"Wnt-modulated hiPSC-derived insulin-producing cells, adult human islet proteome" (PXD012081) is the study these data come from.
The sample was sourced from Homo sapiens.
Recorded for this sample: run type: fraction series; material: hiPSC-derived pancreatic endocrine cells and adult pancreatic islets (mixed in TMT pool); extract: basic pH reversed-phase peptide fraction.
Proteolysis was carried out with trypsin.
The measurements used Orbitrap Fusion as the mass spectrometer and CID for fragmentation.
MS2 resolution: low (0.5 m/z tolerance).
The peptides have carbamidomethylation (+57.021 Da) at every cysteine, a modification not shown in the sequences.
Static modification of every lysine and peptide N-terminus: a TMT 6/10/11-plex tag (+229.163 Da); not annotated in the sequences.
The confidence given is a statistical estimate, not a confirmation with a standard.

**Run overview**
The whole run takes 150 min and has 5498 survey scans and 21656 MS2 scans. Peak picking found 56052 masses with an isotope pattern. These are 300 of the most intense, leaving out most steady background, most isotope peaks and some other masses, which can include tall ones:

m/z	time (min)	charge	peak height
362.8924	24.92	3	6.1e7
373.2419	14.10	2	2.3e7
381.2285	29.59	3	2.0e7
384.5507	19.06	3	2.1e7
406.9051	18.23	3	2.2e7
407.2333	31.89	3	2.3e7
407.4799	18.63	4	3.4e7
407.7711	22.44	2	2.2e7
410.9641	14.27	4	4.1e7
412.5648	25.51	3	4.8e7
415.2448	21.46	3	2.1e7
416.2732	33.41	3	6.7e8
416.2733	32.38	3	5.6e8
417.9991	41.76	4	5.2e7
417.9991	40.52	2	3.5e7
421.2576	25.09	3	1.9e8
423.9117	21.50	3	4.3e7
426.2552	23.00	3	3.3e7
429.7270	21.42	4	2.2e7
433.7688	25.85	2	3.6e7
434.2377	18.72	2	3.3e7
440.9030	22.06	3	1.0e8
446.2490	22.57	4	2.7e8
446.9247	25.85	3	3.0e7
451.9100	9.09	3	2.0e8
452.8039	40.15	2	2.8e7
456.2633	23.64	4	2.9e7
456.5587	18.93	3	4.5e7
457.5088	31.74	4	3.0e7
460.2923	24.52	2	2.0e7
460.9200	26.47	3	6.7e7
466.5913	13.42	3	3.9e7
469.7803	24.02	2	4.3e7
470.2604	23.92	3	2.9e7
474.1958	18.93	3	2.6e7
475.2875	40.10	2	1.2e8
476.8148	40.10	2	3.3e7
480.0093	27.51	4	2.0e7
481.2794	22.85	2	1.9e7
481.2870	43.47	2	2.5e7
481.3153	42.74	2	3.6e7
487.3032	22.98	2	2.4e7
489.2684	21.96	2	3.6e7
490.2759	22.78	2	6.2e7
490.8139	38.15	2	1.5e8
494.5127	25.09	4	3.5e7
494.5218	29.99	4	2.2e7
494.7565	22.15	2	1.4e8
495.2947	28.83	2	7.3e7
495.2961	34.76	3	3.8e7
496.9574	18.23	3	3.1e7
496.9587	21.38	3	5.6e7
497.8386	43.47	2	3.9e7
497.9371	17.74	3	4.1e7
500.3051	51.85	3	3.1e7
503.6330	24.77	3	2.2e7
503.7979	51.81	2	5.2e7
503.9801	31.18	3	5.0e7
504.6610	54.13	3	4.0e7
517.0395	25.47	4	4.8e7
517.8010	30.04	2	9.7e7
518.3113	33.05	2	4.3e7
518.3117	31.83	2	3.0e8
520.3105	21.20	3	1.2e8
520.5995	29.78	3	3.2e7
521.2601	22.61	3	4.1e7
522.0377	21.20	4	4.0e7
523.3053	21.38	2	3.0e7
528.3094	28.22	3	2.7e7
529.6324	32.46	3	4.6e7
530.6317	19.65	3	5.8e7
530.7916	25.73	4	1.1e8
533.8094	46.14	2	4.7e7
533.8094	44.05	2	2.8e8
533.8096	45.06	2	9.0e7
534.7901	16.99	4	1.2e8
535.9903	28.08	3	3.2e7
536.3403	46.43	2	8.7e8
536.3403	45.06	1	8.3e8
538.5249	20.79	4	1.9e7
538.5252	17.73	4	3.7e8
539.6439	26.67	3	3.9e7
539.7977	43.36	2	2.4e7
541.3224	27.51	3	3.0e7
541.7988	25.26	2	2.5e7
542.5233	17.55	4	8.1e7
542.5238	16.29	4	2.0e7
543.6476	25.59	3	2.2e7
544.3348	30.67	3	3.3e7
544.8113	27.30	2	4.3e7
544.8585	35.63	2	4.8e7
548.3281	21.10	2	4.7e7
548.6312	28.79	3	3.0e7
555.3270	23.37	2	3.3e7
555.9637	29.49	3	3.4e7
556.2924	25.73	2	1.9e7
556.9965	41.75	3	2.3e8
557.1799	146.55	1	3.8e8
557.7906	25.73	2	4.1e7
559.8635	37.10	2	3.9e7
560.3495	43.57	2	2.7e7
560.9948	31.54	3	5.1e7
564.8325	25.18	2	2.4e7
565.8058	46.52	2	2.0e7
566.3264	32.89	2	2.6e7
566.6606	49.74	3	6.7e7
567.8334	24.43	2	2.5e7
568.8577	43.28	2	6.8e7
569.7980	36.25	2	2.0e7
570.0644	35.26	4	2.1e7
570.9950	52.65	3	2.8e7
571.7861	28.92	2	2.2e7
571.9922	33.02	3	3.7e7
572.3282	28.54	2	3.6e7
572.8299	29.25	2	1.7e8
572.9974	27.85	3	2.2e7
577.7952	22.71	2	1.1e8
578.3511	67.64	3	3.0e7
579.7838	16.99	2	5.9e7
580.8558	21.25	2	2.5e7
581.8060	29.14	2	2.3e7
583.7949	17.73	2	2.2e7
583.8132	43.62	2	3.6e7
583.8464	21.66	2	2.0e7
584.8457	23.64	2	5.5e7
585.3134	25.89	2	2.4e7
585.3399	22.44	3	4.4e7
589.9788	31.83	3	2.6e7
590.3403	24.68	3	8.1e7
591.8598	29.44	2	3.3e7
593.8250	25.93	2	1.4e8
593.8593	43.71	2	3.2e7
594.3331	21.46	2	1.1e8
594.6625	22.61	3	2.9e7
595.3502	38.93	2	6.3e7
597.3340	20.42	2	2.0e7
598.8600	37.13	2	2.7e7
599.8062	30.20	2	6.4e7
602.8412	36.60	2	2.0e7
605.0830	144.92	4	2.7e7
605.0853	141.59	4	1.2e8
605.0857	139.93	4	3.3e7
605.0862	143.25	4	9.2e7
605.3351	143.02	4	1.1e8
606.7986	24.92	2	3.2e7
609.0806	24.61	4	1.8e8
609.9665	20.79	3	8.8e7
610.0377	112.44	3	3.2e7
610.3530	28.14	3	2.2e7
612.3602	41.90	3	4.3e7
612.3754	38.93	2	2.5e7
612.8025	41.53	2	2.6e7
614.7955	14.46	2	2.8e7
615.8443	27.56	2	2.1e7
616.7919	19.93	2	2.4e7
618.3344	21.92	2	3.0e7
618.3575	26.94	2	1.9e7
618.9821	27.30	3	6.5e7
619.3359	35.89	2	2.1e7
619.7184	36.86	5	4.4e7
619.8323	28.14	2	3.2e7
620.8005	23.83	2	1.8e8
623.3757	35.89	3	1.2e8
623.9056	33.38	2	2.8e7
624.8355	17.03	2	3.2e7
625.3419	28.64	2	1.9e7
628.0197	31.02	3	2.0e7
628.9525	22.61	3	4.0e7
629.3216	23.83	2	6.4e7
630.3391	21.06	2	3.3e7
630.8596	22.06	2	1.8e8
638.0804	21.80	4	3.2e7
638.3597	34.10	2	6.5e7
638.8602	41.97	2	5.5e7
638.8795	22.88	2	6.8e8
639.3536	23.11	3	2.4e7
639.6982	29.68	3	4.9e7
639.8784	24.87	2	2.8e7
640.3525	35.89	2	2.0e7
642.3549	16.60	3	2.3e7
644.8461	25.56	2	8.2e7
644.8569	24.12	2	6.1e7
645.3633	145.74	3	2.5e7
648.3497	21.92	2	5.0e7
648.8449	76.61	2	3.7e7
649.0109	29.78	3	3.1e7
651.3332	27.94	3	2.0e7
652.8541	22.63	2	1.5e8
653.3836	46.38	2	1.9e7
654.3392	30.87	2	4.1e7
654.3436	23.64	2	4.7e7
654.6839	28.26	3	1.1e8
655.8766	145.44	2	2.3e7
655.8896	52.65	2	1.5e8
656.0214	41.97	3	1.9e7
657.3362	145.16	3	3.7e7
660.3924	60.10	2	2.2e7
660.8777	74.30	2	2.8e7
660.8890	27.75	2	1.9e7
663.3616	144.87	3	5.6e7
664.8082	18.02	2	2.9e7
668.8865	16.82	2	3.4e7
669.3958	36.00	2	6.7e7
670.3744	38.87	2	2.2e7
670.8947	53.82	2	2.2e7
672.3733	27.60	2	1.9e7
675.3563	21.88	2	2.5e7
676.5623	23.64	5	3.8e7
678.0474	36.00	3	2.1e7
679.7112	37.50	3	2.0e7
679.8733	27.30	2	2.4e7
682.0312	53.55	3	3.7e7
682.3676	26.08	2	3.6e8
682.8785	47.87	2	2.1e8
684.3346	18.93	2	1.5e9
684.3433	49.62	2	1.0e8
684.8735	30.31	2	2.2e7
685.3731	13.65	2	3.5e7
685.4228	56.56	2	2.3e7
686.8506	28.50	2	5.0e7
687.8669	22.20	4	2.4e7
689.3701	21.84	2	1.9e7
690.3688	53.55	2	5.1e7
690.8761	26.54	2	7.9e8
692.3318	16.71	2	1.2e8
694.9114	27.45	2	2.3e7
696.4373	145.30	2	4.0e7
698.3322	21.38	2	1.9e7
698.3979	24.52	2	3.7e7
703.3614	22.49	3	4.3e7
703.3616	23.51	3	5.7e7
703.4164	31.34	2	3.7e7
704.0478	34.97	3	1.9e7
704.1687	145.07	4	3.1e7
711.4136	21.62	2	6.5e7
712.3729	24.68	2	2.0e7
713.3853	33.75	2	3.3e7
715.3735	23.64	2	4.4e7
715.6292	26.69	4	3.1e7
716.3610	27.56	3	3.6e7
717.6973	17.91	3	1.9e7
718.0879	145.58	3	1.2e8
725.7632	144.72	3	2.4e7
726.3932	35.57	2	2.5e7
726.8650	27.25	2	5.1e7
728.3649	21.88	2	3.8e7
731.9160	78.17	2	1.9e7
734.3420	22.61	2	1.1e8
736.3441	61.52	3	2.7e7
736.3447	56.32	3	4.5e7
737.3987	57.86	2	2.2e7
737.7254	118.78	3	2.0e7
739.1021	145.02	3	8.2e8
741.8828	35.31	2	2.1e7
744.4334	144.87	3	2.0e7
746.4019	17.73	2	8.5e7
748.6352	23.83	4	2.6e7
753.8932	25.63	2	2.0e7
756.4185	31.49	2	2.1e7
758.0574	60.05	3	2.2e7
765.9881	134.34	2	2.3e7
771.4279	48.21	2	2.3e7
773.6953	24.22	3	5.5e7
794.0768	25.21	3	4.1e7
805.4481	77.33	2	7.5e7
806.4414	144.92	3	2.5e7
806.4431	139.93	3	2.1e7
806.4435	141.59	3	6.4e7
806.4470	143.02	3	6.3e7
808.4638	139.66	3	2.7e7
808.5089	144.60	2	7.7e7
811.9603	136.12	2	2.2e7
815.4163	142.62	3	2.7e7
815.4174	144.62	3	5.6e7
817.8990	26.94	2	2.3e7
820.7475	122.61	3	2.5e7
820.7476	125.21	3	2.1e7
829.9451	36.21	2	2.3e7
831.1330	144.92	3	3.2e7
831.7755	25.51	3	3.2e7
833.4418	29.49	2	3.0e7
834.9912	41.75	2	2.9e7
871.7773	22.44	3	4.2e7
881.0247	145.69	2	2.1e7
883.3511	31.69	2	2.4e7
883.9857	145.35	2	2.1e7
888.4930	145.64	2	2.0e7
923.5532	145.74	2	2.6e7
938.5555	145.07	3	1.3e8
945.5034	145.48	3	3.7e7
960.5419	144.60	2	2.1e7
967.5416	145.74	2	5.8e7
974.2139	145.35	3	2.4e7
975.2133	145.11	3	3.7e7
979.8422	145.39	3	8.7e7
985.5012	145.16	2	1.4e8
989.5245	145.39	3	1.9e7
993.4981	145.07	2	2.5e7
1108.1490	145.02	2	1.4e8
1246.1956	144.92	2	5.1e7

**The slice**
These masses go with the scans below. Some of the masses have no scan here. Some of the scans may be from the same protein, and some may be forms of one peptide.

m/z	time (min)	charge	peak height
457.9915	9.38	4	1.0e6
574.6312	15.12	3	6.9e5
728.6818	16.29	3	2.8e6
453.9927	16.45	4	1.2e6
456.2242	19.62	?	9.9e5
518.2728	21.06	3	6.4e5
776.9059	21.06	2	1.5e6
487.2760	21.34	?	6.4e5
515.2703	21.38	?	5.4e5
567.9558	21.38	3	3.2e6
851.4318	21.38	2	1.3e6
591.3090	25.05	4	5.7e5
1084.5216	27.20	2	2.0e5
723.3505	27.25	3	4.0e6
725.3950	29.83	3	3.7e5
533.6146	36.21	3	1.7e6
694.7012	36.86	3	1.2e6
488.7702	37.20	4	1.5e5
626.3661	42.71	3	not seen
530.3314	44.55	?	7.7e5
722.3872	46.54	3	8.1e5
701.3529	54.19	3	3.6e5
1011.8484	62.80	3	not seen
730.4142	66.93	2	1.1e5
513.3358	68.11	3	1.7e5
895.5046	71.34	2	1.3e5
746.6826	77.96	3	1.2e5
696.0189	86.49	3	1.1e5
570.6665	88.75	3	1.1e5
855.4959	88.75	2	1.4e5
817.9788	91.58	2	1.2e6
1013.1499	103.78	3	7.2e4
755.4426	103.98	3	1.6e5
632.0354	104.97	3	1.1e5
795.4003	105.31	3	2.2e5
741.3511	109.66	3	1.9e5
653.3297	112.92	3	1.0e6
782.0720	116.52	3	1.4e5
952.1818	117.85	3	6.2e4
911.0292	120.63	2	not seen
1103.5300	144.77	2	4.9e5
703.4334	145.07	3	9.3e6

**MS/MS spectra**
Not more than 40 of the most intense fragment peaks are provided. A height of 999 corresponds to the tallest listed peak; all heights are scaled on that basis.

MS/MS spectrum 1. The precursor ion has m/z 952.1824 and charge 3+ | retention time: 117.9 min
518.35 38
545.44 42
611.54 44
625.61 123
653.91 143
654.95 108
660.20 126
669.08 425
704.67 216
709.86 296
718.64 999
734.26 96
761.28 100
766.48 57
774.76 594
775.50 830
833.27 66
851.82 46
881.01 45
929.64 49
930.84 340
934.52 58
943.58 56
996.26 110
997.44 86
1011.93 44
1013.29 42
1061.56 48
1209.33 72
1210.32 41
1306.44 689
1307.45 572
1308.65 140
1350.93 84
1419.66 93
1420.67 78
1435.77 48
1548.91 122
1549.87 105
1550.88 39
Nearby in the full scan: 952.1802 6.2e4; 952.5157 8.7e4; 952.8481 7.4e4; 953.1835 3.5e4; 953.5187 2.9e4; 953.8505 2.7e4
Peptide call: LKFQNCSVLPGGVYVSETQNR (secure)
From: Nuclear pore complex protein Nup160 (NUP160, Q12769)
Assignments: y4 518.35; y6 734.26; y7 833.27; y8 996.26; y11 1209.33; y12 1306.44; y12^2 653.91; y13 1419.66; b5^2 545.44; b6^2 625.61; b7^2 669.08; b8 1435.77; b8^2 718.64; b9 1548.91; b9^2 774.76; b11^2 851.82; b14^2 1011.93; y8 isotope 997.44; y11 isotope 1210.32; y12 isotope 1307.45; y13 isotope 1420.67; b9 isotope 1549.87

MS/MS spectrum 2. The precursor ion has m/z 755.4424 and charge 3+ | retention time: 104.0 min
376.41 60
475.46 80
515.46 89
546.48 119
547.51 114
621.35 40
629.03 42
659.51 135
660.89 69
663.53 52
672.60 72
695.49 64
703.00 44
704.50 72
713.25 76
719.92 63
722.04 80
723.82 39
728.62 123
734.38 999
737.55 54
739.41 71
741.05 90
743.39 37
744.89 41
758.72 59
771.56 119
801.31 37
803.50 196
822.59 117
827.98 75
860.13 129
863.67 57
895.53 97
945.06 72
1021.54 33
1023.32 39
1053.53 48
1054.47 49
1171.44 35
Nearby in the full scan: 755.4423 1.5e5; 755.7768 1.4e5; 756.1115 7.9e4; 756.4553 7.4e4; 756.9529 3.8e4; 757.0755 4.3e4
Peptide call: EM[+15.9949]DKDLNSVVIAVK (secure)
From: Phosphofurin acidic cluster sorting protein 1 (PACS1, Q6VY07)
Assignments: y1 376.41; y2 475.46; y3 546.48; y4 659.51; y5 758.72; y11^2 822.59; b3 621.35; b7^2 660.89; b8^2 704.50; b10^2 803.50; b11^2 860.13; b12^2 895.53; b8-18^2 695.49

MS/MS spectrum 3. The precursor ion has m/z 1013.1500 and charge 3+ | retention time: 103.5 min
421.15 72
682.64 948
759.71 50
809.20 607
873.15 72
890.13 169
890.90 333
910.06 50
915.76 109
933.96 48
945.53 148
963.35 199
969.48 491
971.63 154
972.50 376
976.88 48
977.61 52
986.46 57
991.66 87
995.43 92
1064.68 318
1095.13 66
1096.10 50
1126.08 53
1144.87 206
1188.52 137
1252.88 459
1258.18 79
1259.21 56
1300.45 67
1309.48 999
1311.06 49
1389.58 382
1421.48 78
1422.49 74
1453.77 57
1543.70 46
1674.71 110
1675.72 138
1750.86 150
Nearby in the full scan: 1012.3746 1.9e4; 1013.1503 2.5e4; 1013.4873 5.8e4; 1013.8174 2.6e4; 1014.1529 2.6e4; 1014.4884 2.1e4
Peptide call: LNQTTFTATRPGVYYGQCSEICGAN (secure)
From: Cytochrome c oxidase subunit 2 (MT-CO2, P00403)
Assignments: y4 421.15; y8 910.06; y10 1095.13; y12 1421.48; y15 1674.71; y16^2 915.76; y20^2 1126.08; b10^2 682.64; b12^2 759.71; b13^2 809.20; b14^2 890.90; b15^2 972.50; b17^2 1064.68; b18^2 1144.87; b19^2 1188.52; b20^2 1252.88; b21^2 1309.48; b22^2 1389.58; b16-18^2 991.66; b15-18^2 or b15-17^2 963.35; y10 isotope 1096.10; y12 isotope 1422.49; y15 isotope 1675.72

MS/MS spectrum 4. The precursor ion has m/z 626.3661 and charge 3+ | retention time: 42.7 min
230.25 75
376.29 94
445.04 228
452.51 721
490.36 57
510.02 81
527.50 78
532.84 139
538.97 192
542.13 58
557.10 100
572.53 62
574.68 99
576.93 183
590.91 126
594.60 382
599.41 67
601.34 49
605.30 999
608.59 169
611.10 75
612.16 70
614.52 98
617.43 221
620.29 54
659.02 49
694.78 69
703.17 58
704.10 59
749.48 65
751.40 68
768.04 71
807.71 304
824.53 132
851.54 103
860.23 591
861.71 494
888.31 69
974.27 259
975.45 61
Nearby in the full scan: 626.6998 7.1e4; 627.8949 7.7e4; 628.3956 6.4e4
Peptide call: LEEEEDGKLK (secure)
From: DNA topoisomerase 1 (TOP1, P11387)
Assignments: y1 376.29; y4^2 452.51; y5^2 510.02; y6^2 574.68; y9^2 768.04; b3 601.34; b6 974.27; b9^2 751.40; b6 isotope 975.45

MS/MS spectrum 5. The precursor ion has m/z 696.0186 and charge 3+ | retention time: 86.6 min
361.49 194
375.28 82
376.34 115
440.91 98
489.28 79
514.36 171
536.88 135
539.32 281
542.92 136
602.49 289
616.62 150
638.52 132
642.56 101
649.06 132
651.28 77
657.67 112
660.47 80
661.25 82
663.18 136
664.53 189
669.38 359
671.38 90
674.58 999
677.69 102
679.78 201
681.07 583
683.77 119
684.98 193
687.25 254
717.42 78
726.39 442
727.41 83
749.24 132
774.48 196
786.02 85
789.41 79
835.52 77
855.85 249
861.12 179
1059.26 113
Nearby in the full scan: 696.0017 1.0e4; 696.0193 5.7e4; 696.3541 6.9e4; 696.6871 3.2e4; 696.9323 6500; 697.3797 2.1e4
Peptide call: GDHPIMM[+15.9949]GFEPLVNQR (probable); or GDHPIM[+15.9949]MGFEPLVNQR (outside chance)
Same sequence; the site is what is uncertain.
From: N-alpha-acetyltransferase 35, NatC auxiliary subunit (NAA35, Q5VZE5)
Assignments for the first candidate: y6 726.39; y11^2 669.38; y13^2 774.48; b3 539.32; b5 749.24; b5^2 375.28; b6^2 440.91; b7^2 514.36; b8^2 542.92; b9^2 616.62; b10^2 681.07; b12^2 786.02; b13^2 835.52; y11-18^2 660.47; y6 isotope 727.41

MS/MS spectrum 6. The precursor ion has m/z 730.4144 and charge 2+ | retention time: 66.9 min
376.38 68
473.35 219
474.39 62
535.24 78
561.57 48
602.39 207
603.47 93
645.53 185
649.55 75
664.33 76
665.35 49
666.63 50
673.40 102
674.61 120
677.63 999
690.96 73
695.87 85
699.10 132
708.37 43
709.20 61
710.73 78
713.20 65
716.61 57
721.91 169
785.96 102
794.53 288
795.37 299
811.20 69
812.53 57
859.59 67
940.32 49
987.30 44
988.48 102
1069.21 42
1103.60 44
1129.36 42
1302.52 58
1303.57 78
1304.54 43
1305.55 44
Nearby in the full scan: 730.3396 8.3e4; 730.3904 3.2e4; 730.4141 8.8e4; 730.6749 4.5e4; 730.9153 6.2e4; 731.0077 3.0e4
Peptide call: QDSFYTLK (probable)
From: Ras-related protein Rab-31 (RAB31, Q13636)
Assignments: y1 376.38; b2 473.35; b2 isotope 474.39

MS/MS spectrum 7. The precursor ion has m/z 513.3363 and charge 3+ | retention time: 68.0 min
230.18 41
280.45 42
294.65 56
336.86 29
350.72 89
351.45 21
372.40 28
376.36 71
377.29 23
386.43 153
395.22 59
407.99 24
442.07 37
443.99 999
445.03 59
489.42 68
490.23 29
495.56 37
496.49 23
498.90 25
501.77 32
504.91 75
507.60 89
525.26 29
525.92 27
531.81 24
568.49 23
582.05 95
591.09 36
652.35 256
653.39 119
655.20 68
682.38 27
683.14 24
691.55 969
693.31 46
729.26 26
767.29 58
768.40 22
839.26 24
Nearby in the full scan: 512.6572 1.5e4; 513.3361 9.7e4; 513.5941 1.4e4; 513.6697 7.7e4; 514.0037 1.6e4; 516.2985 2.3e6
Peptide call: KLADYLK (probable)
From: RUN and FYVE domain-containing protein 1 (RUFY1, Q96T51)
Assignments: y1 376.36; y2 489.42; y3 652.35; b2^2 350.72; b3^2 386.43; b4^2 443.99; b6^2 582.05; precursor-18^3 507.60; y1 isotope 377.29; y2 isotope 490.23; y3 isotope 653.39

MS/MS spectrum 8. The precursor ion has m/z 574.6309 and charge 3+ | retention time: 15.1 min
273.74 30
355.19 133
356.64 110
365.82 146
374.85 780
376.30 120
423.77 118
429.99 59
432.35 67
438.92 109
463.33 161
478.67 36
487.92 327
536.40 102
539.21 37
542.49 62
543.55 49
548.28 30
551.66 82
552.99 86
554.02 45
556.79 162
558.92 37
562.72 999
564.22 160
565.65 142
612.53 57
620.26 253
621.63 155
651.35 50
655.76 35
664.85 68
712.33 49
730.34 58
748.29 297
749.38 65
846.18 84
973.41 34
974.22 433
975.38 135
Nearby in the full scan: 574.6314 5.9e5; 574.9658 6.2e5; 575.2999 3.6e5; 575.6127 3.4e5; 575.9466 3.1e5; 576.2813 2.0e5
Peptide call: NM[+15.9949]EPEQPSTSK (secure)
From: Cell death regulator Aven (AVEN, Q9NQS1)
Assignments: y1 376.30; y2 463.33; y3 564.22; y4 651.35; y5 748.29; y5^2 374.85; y6^2 438.92; y8^2 551.66; b3 620.26; b5 846.18; b5^2 423.77; b6 974.22; b6^2 487.92; b7^2 536.40; y5-18 730.34; y5-18^2 365.82; b6-18^2 478.67; b10-18^2 664.85; y5 isotope 749.38; b6 isotope 975.38

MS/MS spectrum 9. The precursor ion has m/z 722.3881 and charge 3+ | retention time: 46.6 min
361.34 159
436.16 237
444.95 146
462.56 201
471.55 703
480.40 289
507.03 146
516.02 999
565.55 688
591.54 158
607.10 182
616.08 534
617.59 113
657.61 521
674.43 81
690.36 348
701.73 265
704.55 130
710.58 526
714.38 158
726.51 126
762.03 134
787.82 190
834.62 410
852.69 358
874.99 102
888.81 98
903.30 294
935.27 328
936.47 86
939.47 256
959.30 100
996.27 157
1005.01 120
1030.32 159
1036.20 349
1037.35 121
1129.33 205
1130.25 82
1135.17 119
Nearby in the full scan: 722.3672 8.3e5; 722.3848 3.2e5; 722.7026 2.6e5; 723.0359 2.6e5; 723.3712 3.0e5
Peptide call: ELKEQYSDAPEEIR (probable)
From: Neuroguidin (NGDN, Q8NEJ9)
Assignments: y6 714.38; y12^3 565.55; b8^2 726.51; b9^2 762.03; b11^2 874.99; b12^2 939.47; b13^2 996.27

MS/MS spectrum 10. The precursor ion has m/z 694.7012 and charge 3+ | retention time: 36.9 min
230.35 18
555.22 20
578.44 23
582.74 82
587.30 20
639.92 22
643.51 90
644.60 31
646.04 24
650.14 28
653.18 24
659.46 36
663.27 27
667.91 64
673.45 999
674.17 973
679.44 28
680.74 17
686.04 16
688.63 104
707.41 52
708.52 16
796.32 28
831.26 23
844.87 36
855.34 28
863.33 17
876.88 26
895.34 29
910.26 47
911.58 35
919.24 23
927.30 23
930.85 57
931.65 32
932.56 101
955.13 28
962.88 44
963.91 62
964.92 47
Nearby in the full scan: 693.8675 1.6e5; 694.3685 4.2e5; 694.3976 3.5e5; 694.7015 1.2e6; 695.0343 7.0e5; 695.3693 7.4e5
Peptide call: TCYAANPRPDALM[+15.9949]K (probable)
From: Insulin gene enhancer protein ISL-1 (ISL1, P61371) (or a close relative)
Assignments: y4 707.41; y9^2 643.51; b6 910.26; b8^2 582.74; y4 isotope 708.52

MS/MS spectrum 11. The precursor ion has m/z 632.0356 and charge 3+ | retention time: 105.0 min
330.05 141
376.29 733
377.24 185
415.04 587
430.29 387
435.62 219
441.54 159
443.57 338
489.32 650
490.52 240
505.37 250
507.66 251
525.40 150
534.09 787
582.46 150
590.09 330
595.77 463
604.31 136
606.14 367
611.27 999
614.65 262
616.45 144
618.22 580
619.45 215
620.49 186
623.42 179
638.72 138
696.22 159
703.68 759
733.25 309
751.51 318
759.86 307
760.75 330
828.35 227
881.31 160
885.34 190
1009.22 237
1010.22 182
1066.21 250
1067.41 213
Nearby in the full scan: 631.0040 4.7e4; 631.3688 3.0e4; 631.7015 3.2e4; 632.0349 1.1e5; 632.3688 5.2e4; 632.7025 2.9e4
Peptide call: ISPPPCQGPIEIK (secure)
From: Endothelin receptor type B (EDNRB, P24530)
Assignments: y1 376.29; y2 489.32; y3 618.22; y5 828.35; y6 885.34; y6^2 443.57; y7^2 507.66; y11^2 733.25; b2 430.29; b6 881.31; b6^2 441.54; b7 1009.22; b7^2 505.37; b8 1066.21; b8^2 534.09; b9^2 582.46; b10^2 638.72; b11^2 703.68; b12^2 759.86; b4-18 606.14; y1 isotope 377.24; y2 isotope 490.52; b7 isotope 1010.22; b8 isotope 1067.41

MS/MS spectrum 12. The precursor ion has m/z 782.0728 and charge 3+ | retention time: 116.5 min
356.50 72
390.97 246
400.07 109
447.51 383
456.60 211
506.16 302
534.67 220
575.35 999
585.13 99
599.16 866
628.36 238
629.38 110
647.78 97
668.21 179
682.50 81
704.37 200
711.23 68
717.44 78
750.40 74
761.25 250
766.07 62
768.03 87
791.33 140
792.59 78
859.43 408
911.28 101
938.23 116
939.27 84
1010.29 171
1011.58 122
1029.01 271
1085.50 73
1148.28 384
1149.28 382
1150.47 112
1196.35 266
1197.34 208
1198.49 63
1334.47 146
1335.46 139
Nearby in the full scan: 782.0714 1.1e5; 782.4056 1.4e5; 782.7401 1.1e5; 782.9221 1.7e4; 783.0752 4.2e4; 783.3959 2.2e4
Peptide call: HCALSLVGEPIM[+15.9949]YPEINR (secure)
From: S-adenosyl-L-methionine-dependent tRNA 4-demethylwyosine synthase TYW1B (TYW1B, Q6NUM6) (or a close relative)
Assignments: y5 628.36; y6 791.33; y7 938.23; y9 1148.28; y11 1334.47; y11^2 668.21; y12^2 717.44; b4 711.23; b4^2 356.50; b5^2 400.07; b6 911.28; b6^2 456.60; b7 1010.29; b7^2 506.16; b9 1196.35; b9^2 599.16; b10^2 647.78; b11^2 704.37; b13^2 859.43; b16^2 1029.01; b17^2 1085.50; y5 isotope 629.38; y7 isotope 939.27; b9 isotope 1197.34; y11 isotope 1335.46

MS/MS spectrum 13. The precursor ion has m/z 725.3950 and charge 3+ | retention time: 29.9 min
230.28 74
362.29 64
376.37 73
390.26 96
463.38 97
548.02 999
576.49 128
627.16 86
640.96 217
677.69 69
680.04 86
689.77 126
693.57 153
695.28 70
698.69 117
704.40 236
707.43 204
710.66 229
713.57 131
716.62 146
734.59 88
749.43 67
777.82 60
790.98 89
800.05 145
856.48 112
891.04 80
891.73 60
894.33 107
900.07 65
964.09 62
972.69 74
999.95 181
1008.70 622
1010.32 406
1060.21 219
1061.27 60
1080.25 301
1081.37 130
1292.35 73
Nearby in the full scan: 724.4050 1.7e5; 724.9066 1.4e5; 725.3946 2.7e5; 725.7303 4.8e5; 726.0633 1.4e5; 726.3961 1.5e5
Peptide call: YTKQDGECGTLSK (secure)
From: Filaggrin-2 (FLG2, Q5D862), a common contaminant
Assignments: y1 376.37; y2 463.38; y4 677.69; y5 734.59; y6 894.33; b5^2 548.02; b7^2 640.96; b9^2 749.43; b10^2 800.05; b11^2 856.48; b12^2 900.07; y5-18 716.62; b10-18^2 790.98; b12-18^2 891.04; y3 or b6^2 576.49

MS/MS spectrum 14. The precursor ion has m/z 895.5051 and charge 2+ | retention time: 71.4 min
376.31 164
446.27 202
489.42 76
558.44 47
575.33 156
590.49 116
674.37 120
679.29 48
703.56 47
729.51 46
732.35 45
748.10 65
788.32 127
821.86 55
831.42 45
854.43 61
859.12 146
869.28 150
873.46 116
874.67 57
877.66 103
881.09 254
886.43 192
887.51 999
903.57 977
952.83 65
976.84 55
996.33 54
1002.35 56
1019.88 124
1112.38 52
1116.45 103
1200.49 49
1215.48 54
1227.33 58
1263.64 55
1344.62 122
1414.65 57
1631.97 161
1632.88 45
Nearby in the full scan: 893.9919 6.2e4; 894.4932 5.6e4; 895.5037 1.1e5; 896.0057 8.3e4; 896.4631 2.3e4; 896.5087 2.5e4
Peptide call: TDEVNDPSLTIK (secure)
From: Cytochrome c oxidase subunit 2 (MT-CO2, P00403)
Assignments: y1 376.31; y2 489.42; y3 590.49; y4 703.56; y6 887.51; y8 1116.45; y10 1344.62; b2 446.27; b3 575.33; b4 674.37; b5 788.32; b6 903.57; b9 1200.49; b11 1414.65

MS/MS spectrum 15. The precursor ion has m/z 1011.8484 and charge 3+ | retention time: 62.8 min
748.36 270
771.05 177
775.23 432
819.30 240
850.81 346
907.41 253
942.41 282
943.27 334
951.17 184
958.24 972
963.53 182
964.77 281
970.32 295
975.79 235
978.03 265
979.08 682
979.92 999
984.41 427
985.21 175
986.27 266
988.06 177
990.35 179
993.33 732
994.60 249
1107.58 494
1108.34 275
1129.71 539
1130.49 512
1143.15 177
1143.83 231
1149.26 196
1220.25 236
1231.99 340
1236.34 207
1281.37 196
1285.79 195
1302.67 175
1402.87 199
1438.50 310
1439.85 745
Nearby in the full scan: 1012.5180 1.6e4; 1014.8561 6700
Peptide call: AETEDSGKYTCIASNEAGEVSK (secure)
From: Hemicentin-1 (HMCN1, Q96RW7)
Assignments: y5 748.36; y6 819.30; y9 1149.26; y17^2 1129.71; y20^2 1302.67; b5 775.23; b9 1439.85; b10^2 771.05; b11^2 850.81; b12^2 907.41; b13^2 943.27; b14^2 986.27; b17^2 1143.83; b19^2 1236.34

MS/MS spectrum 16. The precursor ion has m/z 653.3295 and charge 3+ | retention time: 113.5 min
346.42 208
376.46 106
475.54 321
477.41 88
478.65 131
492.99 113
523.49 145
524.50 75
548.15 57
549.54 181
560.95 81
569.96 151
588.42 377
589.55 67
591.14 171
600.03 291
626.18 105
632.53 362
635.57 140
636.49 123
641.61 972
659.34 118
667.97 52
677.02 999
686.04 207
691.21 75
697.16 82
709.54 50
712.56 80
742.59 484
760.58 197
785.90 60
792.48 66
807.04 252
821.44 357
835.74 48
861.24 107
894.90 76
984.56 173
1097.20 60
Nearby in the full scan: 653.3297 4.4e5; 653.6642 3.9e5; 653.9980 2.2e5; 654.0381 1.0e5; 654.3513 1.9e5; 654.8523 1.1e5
Peptide call: YLTM[+15.9949]DDLTTALEGNR (secure)
From: Branched-chain-amino-acid aminotransferase, cytosolic (BCAT1, P54687)
Assignments: y3 346.42; y4 475.54; y5 588.42; y6 659.34; y7 760.58; b6 984.56; b6^2 492.99; b7^2 549.54; b8^2 600.03; b10^2 686.04; b11^2 742.59; b12^2 807.04; b13^2 835.74; b8-18^2 591.14; b9-18^2 641.61

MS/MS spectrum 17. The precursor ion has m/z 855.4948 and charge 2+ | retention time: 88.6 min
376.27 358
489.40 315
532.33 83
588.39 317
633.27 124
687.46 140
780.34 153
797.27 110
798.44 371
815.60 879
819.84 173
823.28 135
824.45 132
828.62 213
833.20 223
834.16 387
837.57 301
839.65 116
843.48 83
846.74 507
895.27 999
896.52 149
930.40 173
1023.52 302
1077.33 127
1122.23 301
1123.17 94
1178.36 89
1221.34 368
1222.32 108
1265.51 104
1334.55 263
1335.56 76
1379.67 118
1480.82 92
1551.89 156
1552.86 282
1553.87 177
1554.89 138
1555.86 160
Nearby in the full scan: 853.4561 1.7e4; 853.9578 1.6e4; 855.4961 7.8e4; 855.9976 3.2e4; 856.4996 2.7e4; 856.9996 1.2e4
Peptide call: TNSTFN[+0.9840]QVVLK (secure)
From: Large ribosomal subunit protein eL18 (RPL18, Q07020)
Assignments: y1 376.27; y2 489.40; y3 588.39; y4 687.46; y5 815.60; y6 930.40; y9 1265.51; y10 1379.67; b3 532.33; b4 633.27; b5 780.34; b6 895.27; b7 1023.52; b9 1221.34; b10 1334.55; precursor-18^2 846.74; b9 isotope 1222.32; b10 isotope 1335.56

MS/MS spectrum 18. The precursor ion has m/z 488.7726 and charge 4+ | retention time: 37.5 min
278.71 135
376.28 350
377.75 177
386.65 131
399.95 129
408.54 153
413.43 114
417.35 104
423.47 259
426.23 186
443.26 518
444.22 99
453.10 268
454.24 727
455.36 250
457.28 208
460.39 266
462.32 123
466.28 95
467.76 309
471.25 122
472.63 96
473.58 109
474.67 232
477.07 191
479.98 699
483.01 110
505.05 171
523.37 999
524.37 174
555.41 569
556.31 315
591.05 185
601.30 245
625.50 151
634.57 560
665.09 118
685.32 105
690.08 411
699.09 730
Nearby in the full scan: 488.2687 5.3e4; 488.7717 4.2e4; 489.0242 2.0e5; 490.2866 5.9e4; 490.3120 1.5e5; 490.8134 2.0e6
Peptide call: NVIESATVCHLRPAR (secure)
From: E3 ubiquitin-protein ligase SHPRH (SHPRH, Q149N8)
Assignments: y8^2 505.05; y9^2 555.41; y10^2 591.05; y11^2 634.57; y12^2 699.09; b2 443.26; b4 685.32; b2-17 426.23; b2 isotope 444.22

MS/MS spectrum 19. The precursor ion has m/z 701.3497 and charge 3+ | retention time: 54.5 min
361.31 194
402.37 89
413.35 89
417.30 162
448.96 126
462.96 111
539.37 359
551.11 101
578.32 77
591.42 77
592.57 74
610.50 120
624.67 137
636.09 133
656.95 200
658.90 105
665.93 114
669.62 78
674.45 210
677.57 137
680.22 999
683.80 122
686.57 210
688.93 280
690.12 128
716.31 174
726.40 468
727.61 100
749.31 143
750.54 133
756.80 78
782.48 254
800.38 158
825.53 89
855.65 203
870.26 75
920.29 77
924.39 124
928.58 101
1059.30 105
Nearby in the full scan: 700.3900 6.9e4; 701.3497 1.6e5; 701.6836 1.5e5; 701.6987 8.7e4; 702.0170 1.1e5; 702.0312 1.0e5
Compared with scan 5, the neutral mass is about 15.99 Da heavier. Recurring here: that scan's b3, b5 and y6. Moved by the same mass, divided by the ion's charge: that scan's b6^2 to 448.96, b8^2 to 551.11, b9^2 to 624.67, b10^2 to 688.93, y11^2 to 677.57.
Peptide call: GDHPIM[+15.9949]M[+15.9949]GFEPLVNQR (secure)
From: N-alpha-acetyltransferase 35, NatC auxiliary subunit (NAA35, Q5VZE5)
Assignments: y3 417.30; y6 726.40; y7 855.65; y11^2 677.57; y13^2 782.48; b2 402.37; b3 539.37; b5 749.31; b6^2 448.96; b8^2 551.11; b9^2 624.67; b10^2 688.93; b10-18^2 680.22

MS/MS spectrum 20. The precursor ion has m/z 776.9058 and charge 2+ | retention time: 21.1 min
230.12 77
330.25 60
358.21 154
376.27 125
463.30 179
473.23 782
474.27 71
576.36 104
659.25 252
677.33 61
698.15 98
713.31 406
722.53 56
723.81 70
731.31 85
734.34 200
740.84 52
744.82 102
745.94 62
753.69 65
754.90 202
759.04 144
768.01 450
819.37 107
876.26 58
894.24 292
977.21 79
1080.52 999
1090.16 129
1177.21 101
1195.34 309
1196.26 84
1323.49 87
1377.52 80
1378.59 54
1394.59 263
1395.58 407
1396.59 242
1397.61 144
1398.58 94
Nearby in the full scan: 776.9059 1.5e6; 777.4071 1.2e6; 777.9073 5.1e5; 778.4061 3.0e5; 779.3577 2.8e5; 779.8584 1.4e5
Against scan 13, the neutral mass is about 621.37 Da lighter. The peaks in common include that scan's y1, y2, y4 and y5.
Peptide call: QDGECGTLSK (secure)
From: Filaggrin-2 (FLG2, Q5D862), a common contaminant
Assignments: y1 376.27; y2 463.30; y3 576.36; y4 677.33; y5 734.34; y8 1080.52; y9 1195.34; b1 358.21; b2 473.23; b4 659.25; b5 819.37; b6 876.26; b7 977.21; a1 330.25; precursor-18^2 768.01; b2 isotope 474.27; y9 isotope 1196.26

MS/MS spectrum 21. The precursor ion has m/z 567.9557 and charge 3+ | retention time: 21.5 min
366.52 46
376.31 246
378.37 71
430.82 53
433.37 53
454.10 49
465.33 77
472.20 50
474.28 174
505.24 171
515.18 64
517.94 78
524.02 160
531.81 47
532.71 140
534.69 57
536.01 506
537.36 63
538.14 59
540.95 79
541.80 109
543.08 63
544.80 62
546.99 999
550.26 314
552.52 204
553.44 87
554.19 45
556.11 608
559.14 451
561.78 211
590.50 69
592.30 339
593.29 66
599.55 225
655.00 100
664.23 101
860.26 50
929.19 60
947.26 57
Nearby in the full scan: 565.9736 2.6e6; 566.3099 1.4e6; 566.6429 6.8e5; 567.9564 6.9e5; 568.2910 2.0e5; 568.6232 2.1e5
Peptide call: QDVCQSYSEK (secure)
From: RNA polymerase II-associated protein 3 (RPAP3, Q9H6T3)
Assignments: y1 376.31; y2 505.24; y3 592.30; y4^2 378.37; b5 860.26; b5^2 430.82; b6 947.26; b6^2 474.28; b7^2 556.11; b8^2 599.55; b7-18^2 546.99; b9-18^2 655.00; y3 isotope 593.29

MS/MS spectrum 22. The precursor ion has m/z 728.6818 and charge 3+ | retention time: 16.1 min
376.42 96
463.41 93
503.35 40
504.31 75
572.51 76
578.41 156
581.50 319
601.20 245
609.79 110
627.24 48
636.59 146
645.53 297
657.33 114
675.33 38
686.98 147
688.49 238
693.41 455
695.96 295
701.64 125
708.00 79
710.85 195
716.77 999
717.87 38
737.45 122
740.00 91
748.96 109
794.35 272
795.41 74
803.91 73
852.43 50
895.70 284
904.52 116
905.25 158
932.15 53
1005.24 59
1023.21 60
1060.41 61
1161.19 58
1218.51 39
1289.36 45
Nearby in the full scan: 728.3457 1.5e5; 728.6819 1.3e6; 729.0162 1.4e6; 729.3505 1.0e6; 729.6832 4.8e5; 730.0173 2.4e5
Peptide call: NCPSPM[+15.9949]QTGATTDDSK (secure)
From: ELAV-like protein 4 (ELAVL4, P26378)
Assignments: y1 376.42; y2 463.41; y3 578.41; y4 693.41; y5 794.35; y6 895.70; y10^2 627.24; y12^2 748.96; b2 504.31; b4 688.49; b7 1060.41; b8^2 581.50; b9 1218.51; b9^2 609.79; b10^2 645.53; b11^2 695.96; b13^2 803.91; b15^2 905.25; y4-18 675.33; y8-18^2 503.35; y12-18^2 740.00; b8-18^2 572.51; b10-18^2 636.59; b11-18^2 686.98; b12-18^2 737.45; b14-18^2 852.43; a6 904.52; b3 or b9-18^2 601.20; y5 isotope 795.41

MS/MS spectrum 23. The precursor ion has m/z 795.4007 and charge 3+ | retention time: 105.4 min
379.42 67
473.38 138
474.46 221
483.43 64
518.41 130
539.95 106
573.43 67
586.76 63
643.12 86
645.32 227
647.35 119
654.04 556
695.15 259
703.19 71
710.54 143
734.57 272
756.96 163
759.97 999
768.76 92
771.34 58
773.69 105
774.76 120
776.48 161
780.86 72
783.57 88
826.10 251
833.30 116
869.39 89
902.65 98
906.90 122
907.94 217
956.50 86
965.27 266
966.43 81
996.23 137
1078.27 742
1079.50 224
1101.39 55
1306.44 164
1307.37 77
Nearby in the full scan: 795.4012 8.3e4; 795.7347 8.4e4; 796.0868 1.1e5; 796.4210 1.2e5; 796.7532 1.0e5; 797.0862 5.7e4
Against scan 1, the neutral mass is about 470.35 Da lighter. Recurring here: that scan's y7, y8, y12 and y12^2. Moved by the same mass, divided by the ion's charge: that scan's b8 to 965.27 (b6 here), b9 to 1078.27 (b7 here), b14^2 to 776.48 (b12^2 here).
Peptide call: FQNCSVLPGGVYVSETQNR (probable)
From: Nuclear pore complex protein Nup160 (NUP160, Q12769)
Assignments: y5 647.35; y7 833.30; y8 996.23; y12 1306.44; y12^2 654.04; y13^2 710.54; y14^2 759.97; b6 965.27; b7 1078.27; b11^2 695.15; b12^2 776.48; b13^2 826.10; b14^2 869.39; b6 isotope 966.43; y12 isotope 1307.37

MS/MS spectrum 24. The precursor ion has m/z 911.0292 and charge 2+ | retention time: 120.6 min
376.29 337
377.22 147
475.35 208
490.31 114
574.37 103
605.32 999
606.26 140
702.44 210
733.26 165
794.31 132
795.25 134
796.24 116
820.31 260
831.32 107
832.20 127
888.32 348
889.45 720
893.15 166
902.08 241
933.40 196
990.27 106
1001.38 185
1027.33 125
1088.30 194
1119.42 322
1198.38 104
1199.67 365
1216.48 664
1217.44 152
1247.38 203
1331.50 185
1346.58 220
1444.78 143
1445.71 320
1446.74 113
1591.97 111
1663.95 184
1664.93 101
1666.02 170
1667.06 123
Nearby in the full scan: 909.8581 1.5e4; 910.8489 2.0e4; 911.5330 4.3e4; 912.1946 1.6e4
Peptide call: FLDQSLGEQVVK (secure)
From: Small subunit processome component 20 homolog (UTP20, O75691)
Assignments: y1 376.29; y2 475.35; y3 574.37; y4 702.44; y5 831.32; y6 888.32; y7 1001.38; y8 1088.30; y9 1216.48; y10 1331.50; y11 1444.78; b2 490.31; b3 605.32; b4 733.26; b5 820.31; b6 933.40; b7 990.27; b8 1119.42; b9 1247.38; b10 1346.58; b11 1445.71; precursor-18^2 902.08; b3 isotope 606.26; y9 isotope 1217.44; b11 isotope 1446.74

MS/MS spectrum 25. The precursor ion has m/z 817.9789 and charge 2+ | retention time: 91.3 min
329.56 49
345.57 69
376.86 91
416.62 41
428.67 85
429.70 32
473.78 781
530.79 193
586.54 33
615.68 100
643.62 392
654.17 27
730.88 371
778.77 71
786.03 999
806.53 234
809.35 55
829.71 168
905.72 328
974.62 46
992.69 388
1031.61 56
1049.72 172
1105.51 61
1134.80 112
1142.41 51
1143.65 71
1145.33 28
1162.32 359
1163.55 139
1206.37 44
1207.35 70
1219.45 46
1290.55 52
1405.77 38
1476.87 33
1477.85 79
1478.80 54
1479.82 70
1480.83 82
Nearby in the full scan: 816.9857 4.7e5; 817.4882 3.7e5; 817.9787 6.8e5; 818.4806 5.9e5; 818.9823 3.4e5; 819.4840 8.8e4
Peptide call: DANLYVSGLPK (secure)
From: ELAV-like protein 4 (ELAVL4, P26378) (or a close relative)
Assignments: y2 473.78; y3 586.54; y4 643.62; y5 730.88; y6 829.71; b1 345.57; b2 416.62; b5 806.53; b6 905.72; b8 1049.72; b8-18 1031.61; a4 615.68; a9 1134.80; y7 or b7 992.69; precursor-18^2 809.35

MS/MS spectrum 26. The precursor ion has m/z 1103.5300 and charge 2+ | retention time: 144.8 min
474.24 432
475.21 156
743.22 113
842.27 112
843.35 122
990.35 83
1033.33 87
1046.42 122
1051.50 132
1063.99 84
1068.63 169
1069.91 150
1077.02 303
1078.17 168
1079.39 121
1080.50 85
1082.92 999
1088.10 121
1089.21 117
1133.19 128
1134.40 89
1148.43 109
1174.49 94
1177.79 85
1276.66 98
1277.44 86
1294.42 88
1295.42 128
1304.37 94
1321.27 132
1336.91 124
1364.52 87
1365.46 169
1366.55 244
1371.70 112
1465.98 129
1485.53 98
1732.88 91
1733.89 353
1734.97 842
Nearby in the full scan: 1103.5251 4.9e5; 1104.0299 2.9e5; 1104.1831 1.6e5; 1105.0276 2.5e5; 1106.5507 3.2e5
Peptide call: EDPTAVACTFSCMMK (probable)
From: Coatomer subunit gamma-1 (COPG1, Q9Y678)
Assignments: y7 1133.19; y9 1364.52; y13 1732.88; b2 474.24; b5 743.22; b6 842.27; b9 1174.49; b10 1321.27; b2 isotope 475.21

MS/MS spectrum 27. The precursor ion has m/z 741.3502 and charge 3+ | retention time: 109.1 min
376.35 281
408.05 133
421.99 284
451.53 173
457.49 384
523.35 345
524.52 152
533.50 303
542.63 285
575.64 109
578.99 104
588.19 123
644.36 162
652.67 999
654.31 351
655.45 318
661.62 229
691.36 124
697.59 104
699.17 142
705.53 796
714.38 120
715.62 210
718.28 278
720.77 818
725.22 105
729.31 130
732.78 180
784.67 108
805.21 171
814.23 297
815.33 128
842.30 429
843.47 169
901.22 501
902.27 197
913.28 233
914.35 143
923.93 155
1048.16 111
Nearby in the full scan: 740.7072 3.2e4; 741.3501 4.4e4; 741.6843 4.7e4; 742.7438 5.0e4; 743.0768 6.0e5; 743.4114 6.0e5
Peptide call: EDPTAVACTFSCMM[+15.9949]K (probable); or EDPTAVACTFSCM[+15.9949]MK (outside chance)
Same sequence; the site is what is uncertain.
From: Coatomer subunit gamma-1 (COPG1, Q9Y678)
Assignments for the first candidate: y1 376.35; y2 523.35; y3 654.31; y4 814.23; y5 901.22; y6 1048.16; y7^2 575.64; b6 842.30; b7 913.28; b7^2 457.49; b9^2 588.19; b10^2 661.62; b12^2 784.67; b5-18 725.22; y2 isotope 524.52; y4 isotope 815.33; b6 isotope 843.47; y5 isotope 902.27; b7 isotope 914.35

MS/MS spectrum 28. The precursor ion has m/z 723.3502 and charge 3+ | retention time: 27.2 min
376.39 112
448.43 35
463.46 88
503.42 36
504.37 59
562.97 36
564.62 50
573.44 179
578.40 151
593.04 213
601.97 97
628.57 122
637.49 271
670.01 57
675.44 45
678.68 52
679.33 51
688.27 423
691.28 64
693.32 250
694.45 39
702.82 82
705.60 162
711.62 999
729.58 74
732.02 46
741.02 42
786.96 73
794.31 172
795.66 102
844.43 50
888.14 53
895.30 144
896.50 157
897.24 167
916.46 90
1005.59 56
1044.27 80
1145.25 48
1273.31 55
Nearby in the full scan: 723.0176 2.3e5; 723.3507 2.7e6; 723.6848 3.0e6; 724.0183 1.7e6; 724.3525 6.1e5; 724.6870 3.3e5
Against scan 22, this peptide measures about 15.99 Da lighter. The peaks in common include that scan's b2, y1, y2, y3, y4, y5 and y6. Shifted by that mass, divided by the ion's charge: that scan's b7 to 1044.27, b9^2 to 601.97, b10^2 to 637.49, b13^2 to 795.66, b15^2 to 897.24.
Peptide call: NCPSPMQTGATTDDSK (secure)
From: ELAV-like protein 4 (ELAVL4, P26378)
Assignments: y1 376.39; y2 463.46; y3 578.40; y4 693.32; y5 794.31; y6 895.30; y6^2 448.43; y9^2 562.97; y12^2 741.02; b2 504.37; b6 916.46; b7 1044.27; b9^2 601.97; b10^2 637.49; b13^2 795.66; b15^2 897.24; y4-18 675.44; y8-18 1005.59; y8-18^2 503.42; y12-18^2 732.02; b9-18^2 593.04; b10-18^2 628.57; b12-18^2 729.58; b13-18^2 786.96; b14-18^2 844.43; b8^2 or a3 573.44; b4 or b11^2 688.27; y4 isotope 694.45

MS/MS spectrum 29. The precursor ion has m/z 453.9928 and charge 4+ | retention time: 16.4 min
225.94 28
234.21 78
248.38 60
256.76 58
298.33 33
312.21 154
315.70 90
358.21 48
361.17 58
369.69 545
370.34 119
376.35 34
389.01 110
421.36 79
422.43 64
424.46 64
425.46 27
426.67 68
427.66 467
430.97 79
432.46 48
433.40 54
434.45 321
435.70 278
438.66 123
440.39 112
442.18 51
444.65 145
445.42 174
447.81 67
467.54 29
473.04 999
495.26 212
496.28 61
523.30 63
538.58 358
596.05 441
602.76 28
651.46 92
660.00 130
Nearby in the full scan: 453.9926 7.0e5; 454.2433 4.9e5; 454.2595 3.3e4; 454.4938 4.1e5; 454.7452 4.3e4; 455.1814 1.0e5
Peptide call: QHQDMPAPRPPGPR (secure)
From: Protein sel-1 homolog 1 (SEL1L, Q9UBV2)
Assignments: y5 523.30; y7^2 389.01; y8^2 424.46; y9^2 473.04; y9^3 315.70; y10^2 538.58; y11^2 596.05; y12^2 660.00; y12^3 440.39; b1 358.21; b2 495.26; b4^2 369.69; b5^2 435.70; b3^2 or y3-17 312.21; b2 isotope 496.28

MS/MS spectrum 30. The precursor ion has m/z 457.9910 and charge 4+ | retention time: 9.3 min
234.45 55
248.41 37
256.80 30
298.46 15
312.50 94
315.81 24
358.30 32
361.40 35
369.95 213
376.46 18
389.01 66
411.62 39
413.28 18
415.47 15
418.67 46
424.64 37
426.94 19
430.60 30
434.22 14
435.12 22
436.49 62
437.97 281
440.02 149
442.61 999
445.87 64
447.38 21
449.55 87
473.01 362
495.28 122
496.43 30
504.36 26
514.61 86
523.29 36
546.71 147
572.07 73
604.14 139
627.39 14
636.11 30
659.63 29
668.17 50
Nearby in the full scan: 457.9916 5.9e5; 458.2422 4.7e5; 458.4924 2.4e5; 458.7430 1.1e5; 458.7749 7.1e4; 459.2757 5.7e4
Relative to scan 29, the neutral mass is about 15.99 Da heavier. Shared peaks include that scan's b1, b2, b4^2, y5 and y9^2. Shifted by that mass, divided by the ion's charge: scan 29's y11^2 to 604.14.
Peptide call: QHQDM[+15.9949]PAPRPPGPR (favoured); or QHQDMP[+15.9949]APRPPGPR (outside chance); or QHQDMPAPRPP[+15.9949]GPR (outside chance)
Same sequence; the site is what is uncertain.
From: Protein sel-1 homolog 1 (SEL1L, Q9UBV2)
Assignments for the first candidate: y5 523.29; y9^2 473.01; y11^2 604.14; b1 358.30; b2 495.28; b3^2 312.50; b4^2 369.95; b2 isotope 496.43

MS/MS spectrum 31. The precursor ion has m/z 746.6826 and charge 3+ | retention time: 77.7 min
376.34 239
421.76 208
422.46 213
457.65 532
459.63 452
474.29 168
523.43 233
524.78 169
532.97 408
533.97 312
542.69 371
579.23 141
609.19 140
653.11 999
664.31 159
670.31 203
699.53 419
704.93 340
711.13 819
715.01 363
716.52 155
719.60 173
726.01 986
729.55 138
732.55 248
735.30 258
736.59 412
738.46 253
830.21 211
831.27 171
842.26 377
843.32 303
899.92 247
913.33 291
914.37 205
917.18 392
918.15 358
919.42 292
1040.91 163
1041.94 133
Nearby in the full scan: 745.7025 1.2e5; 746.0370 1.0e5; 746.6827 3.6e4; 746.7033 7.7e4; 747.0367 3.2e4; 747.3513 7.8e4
Against scan 27, this peptide measures about 16.00 Da heavier. Shared peaks include scan 27's b6, b7, b7^2, y1 and y2. Moved by the same mass: that scan's y3 to 670.31, y4 to 830.21, y5 to 917.18.
Peptide call: EDPTAVACTFSCM[+15.9949]M[+15.9949]K (secure)
From: Coatomer subunit gamma-1 (COPG1, Q9Y678)
Assignments: y1 376.34; y2 523.43; y3 670.31; y4 830.21; y5 917.18; b2 474.29; b6 842.26; b6^2 421.76; b7 913.33; b7^2 457.65; b11^2 704.93; b7 isotope 914.37

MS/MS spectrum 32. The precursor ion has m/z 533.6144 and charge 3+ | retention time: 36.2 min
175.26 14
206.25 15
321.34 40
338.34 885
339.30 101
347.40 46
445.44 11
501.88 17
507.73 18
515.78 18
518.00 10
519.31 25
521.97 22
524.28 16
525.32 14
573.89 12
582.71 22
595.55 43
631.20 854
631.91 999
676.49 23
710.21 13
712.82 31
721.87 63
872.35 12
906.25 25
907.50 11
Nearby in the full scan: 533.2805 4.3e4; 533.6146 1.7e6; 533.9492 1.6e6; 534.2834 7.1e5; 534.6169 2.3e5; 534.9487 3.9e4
Peptide call: YGSRPVWADYR (secure)
From: Small ribosomal subunit protein mS40 (MRPS18B, Q9Y676)
Assignments: y2 338.34; y7 906.25; b9^2 631.20; b10^2 712.82; y2-17 321.34; b3-18 519.31; b4-17 676.49

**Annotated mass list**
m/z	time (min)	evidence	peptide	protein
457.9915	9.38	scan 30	QHQDM[+15.9949]PAPRPPGPR (site uncertain)	SEL1L
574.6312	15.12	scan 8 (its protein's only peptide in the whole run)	NM[+15.9949]EPEQPSTSK	AVEN (rests on one peptide)
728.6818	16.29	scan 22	NCPSPM[+15.9949]QTGATTDDSK	ELAVL4
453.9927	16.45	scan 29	QHQDMPAPRPPGPR	SEL1L
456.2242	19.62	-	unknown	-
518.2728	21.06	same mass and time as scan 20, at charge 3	QDGECGTLSK	FLG2, a contaminant
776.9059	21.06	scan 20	QDGECGTLSK	FLG2, a contaminant
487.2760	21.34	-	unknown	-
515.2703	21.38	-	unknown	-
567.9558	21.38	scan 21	QDVCQSYSEK	RPAP3
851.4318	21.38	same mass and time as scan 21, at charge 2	QDVCQSYSEK	RPAP3
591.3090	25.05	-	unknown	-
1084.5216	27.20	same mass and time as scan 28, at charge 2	NCPSPMQTGATTDDSK	ELAVL4
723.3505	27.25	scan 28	NCPSPMQTGATTDDSK	ELAVL4
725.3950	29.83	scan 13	YTKQDGECGTLSK	FLG2, a contaminant
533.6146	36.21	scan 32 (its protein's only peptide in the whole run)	YGSRPVWADYR	MRPS18B (rests on one peptide)
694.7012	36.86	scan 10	TCYAANPRPDALM[+15.9949]K	ISL1 (or a close relative)
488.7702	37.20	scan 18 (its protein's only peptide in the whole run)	NVIESATVCHLRPAR	SHPRH (rests on one peptide)
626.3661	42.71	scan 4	LEEEEDGKLK	TOP1
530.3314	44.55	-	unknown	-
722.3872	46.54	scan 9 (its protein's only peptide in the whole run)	ELKEQYSDAPEEIR	NGDN (rests on one peptide)
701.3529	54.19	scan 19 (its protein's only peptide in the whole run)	GDHPIM[+15.9949]M[+15.9949]GFEPLVNQR	NAA35 (rests on one peptide)
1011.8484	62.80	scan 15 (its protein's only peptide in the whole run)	AETEDSGKYTCIASNEAGEVSK	HMCN1 (rests on one peptide)
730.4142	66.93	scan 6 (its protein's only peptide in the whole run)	QDSFYTLK	RAB31 (rests on one peptide)
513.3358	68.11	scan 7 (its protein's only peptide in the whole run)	KLADYLK	RUFY1 (rests on one peptide)
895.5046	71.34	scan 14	TDEVNDPSLTIK	MT-CO2
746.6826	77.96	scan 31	EDPTAVACTFSCM[+15.9949]M[+15.9949]K	COPG1
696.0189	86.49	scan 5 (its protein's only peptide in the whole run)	GDHPIMM[+15.9949]GFEPLVNQR (site uncertain)	NAA35 (rests on one peptide)
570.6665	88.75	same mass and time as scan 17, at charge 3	TNSTFN[+0.9840]QVVLK	RPL18
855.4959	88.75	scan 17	TNSTFN[+0.9840]QVVLK	RPL18
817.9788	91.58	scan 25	DANLYVSGLPK	ELAVL4 (or a close relative)
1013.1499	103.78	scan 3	LNQTTFTATRPGVYYGQCSEICGAN	MT-CO2
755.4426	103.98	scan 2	EM[+15.9949]DKDLNSVVIAVK	PACS1
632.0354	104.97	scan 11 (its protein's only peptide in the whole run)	ISPPPCQGPIEIK	EDNRB (rests on one peptide)
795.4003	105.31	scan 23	FQNCSVLPGGVYVSETQNR	NUP160
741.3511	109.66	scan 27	EDPTAVACTFSCMM[+15.9949]K (site uncertain)	COPG1
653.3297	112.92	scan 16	YLTM[+15.9949]DDLTTALEGNR	BCAT1
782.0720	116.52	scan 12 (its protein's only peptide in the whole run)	HCALSLVGEPIM[+15.9949]YPEINR	TYW1B (or a close relative) (rests on one peptide)
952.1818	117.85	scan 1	LKFQNCSVLPGGVYVSETQNR	NUP160
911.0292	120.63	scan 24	FLDQSLGEQVVK	UTP20
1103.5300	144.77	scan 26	EDPTAVACTFSCMMK	COPG1
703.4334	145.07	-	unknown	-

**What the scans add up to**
- Scans 1 and 23: 2 peptides of Nuclear pore complex protein Nup160 (NUP160, Q12769). These scans cover residues 130-150 of its 1436 residues.
- Scans 3 and 14: 2 peptides of Cytochrome c oxidase subunit 2 (MT-CO2, P00403). These scans cover residues 87-98 and 179-203 of its 227 residues.
- Scans 13 and 20: 2 peptides of Filaggrin-2 (FLG2, Q5D862), a common contaminant. These scans cover residues 18-30 of its 2391 residues.
- Scans 22, 25 and 28: 2 peptides of ELAV-like protein 4 (ELAVL4, P26378). These scans cover residues 35-50 and 136-146 of its 385 residues. 1 of the peptides could also come from a close relative.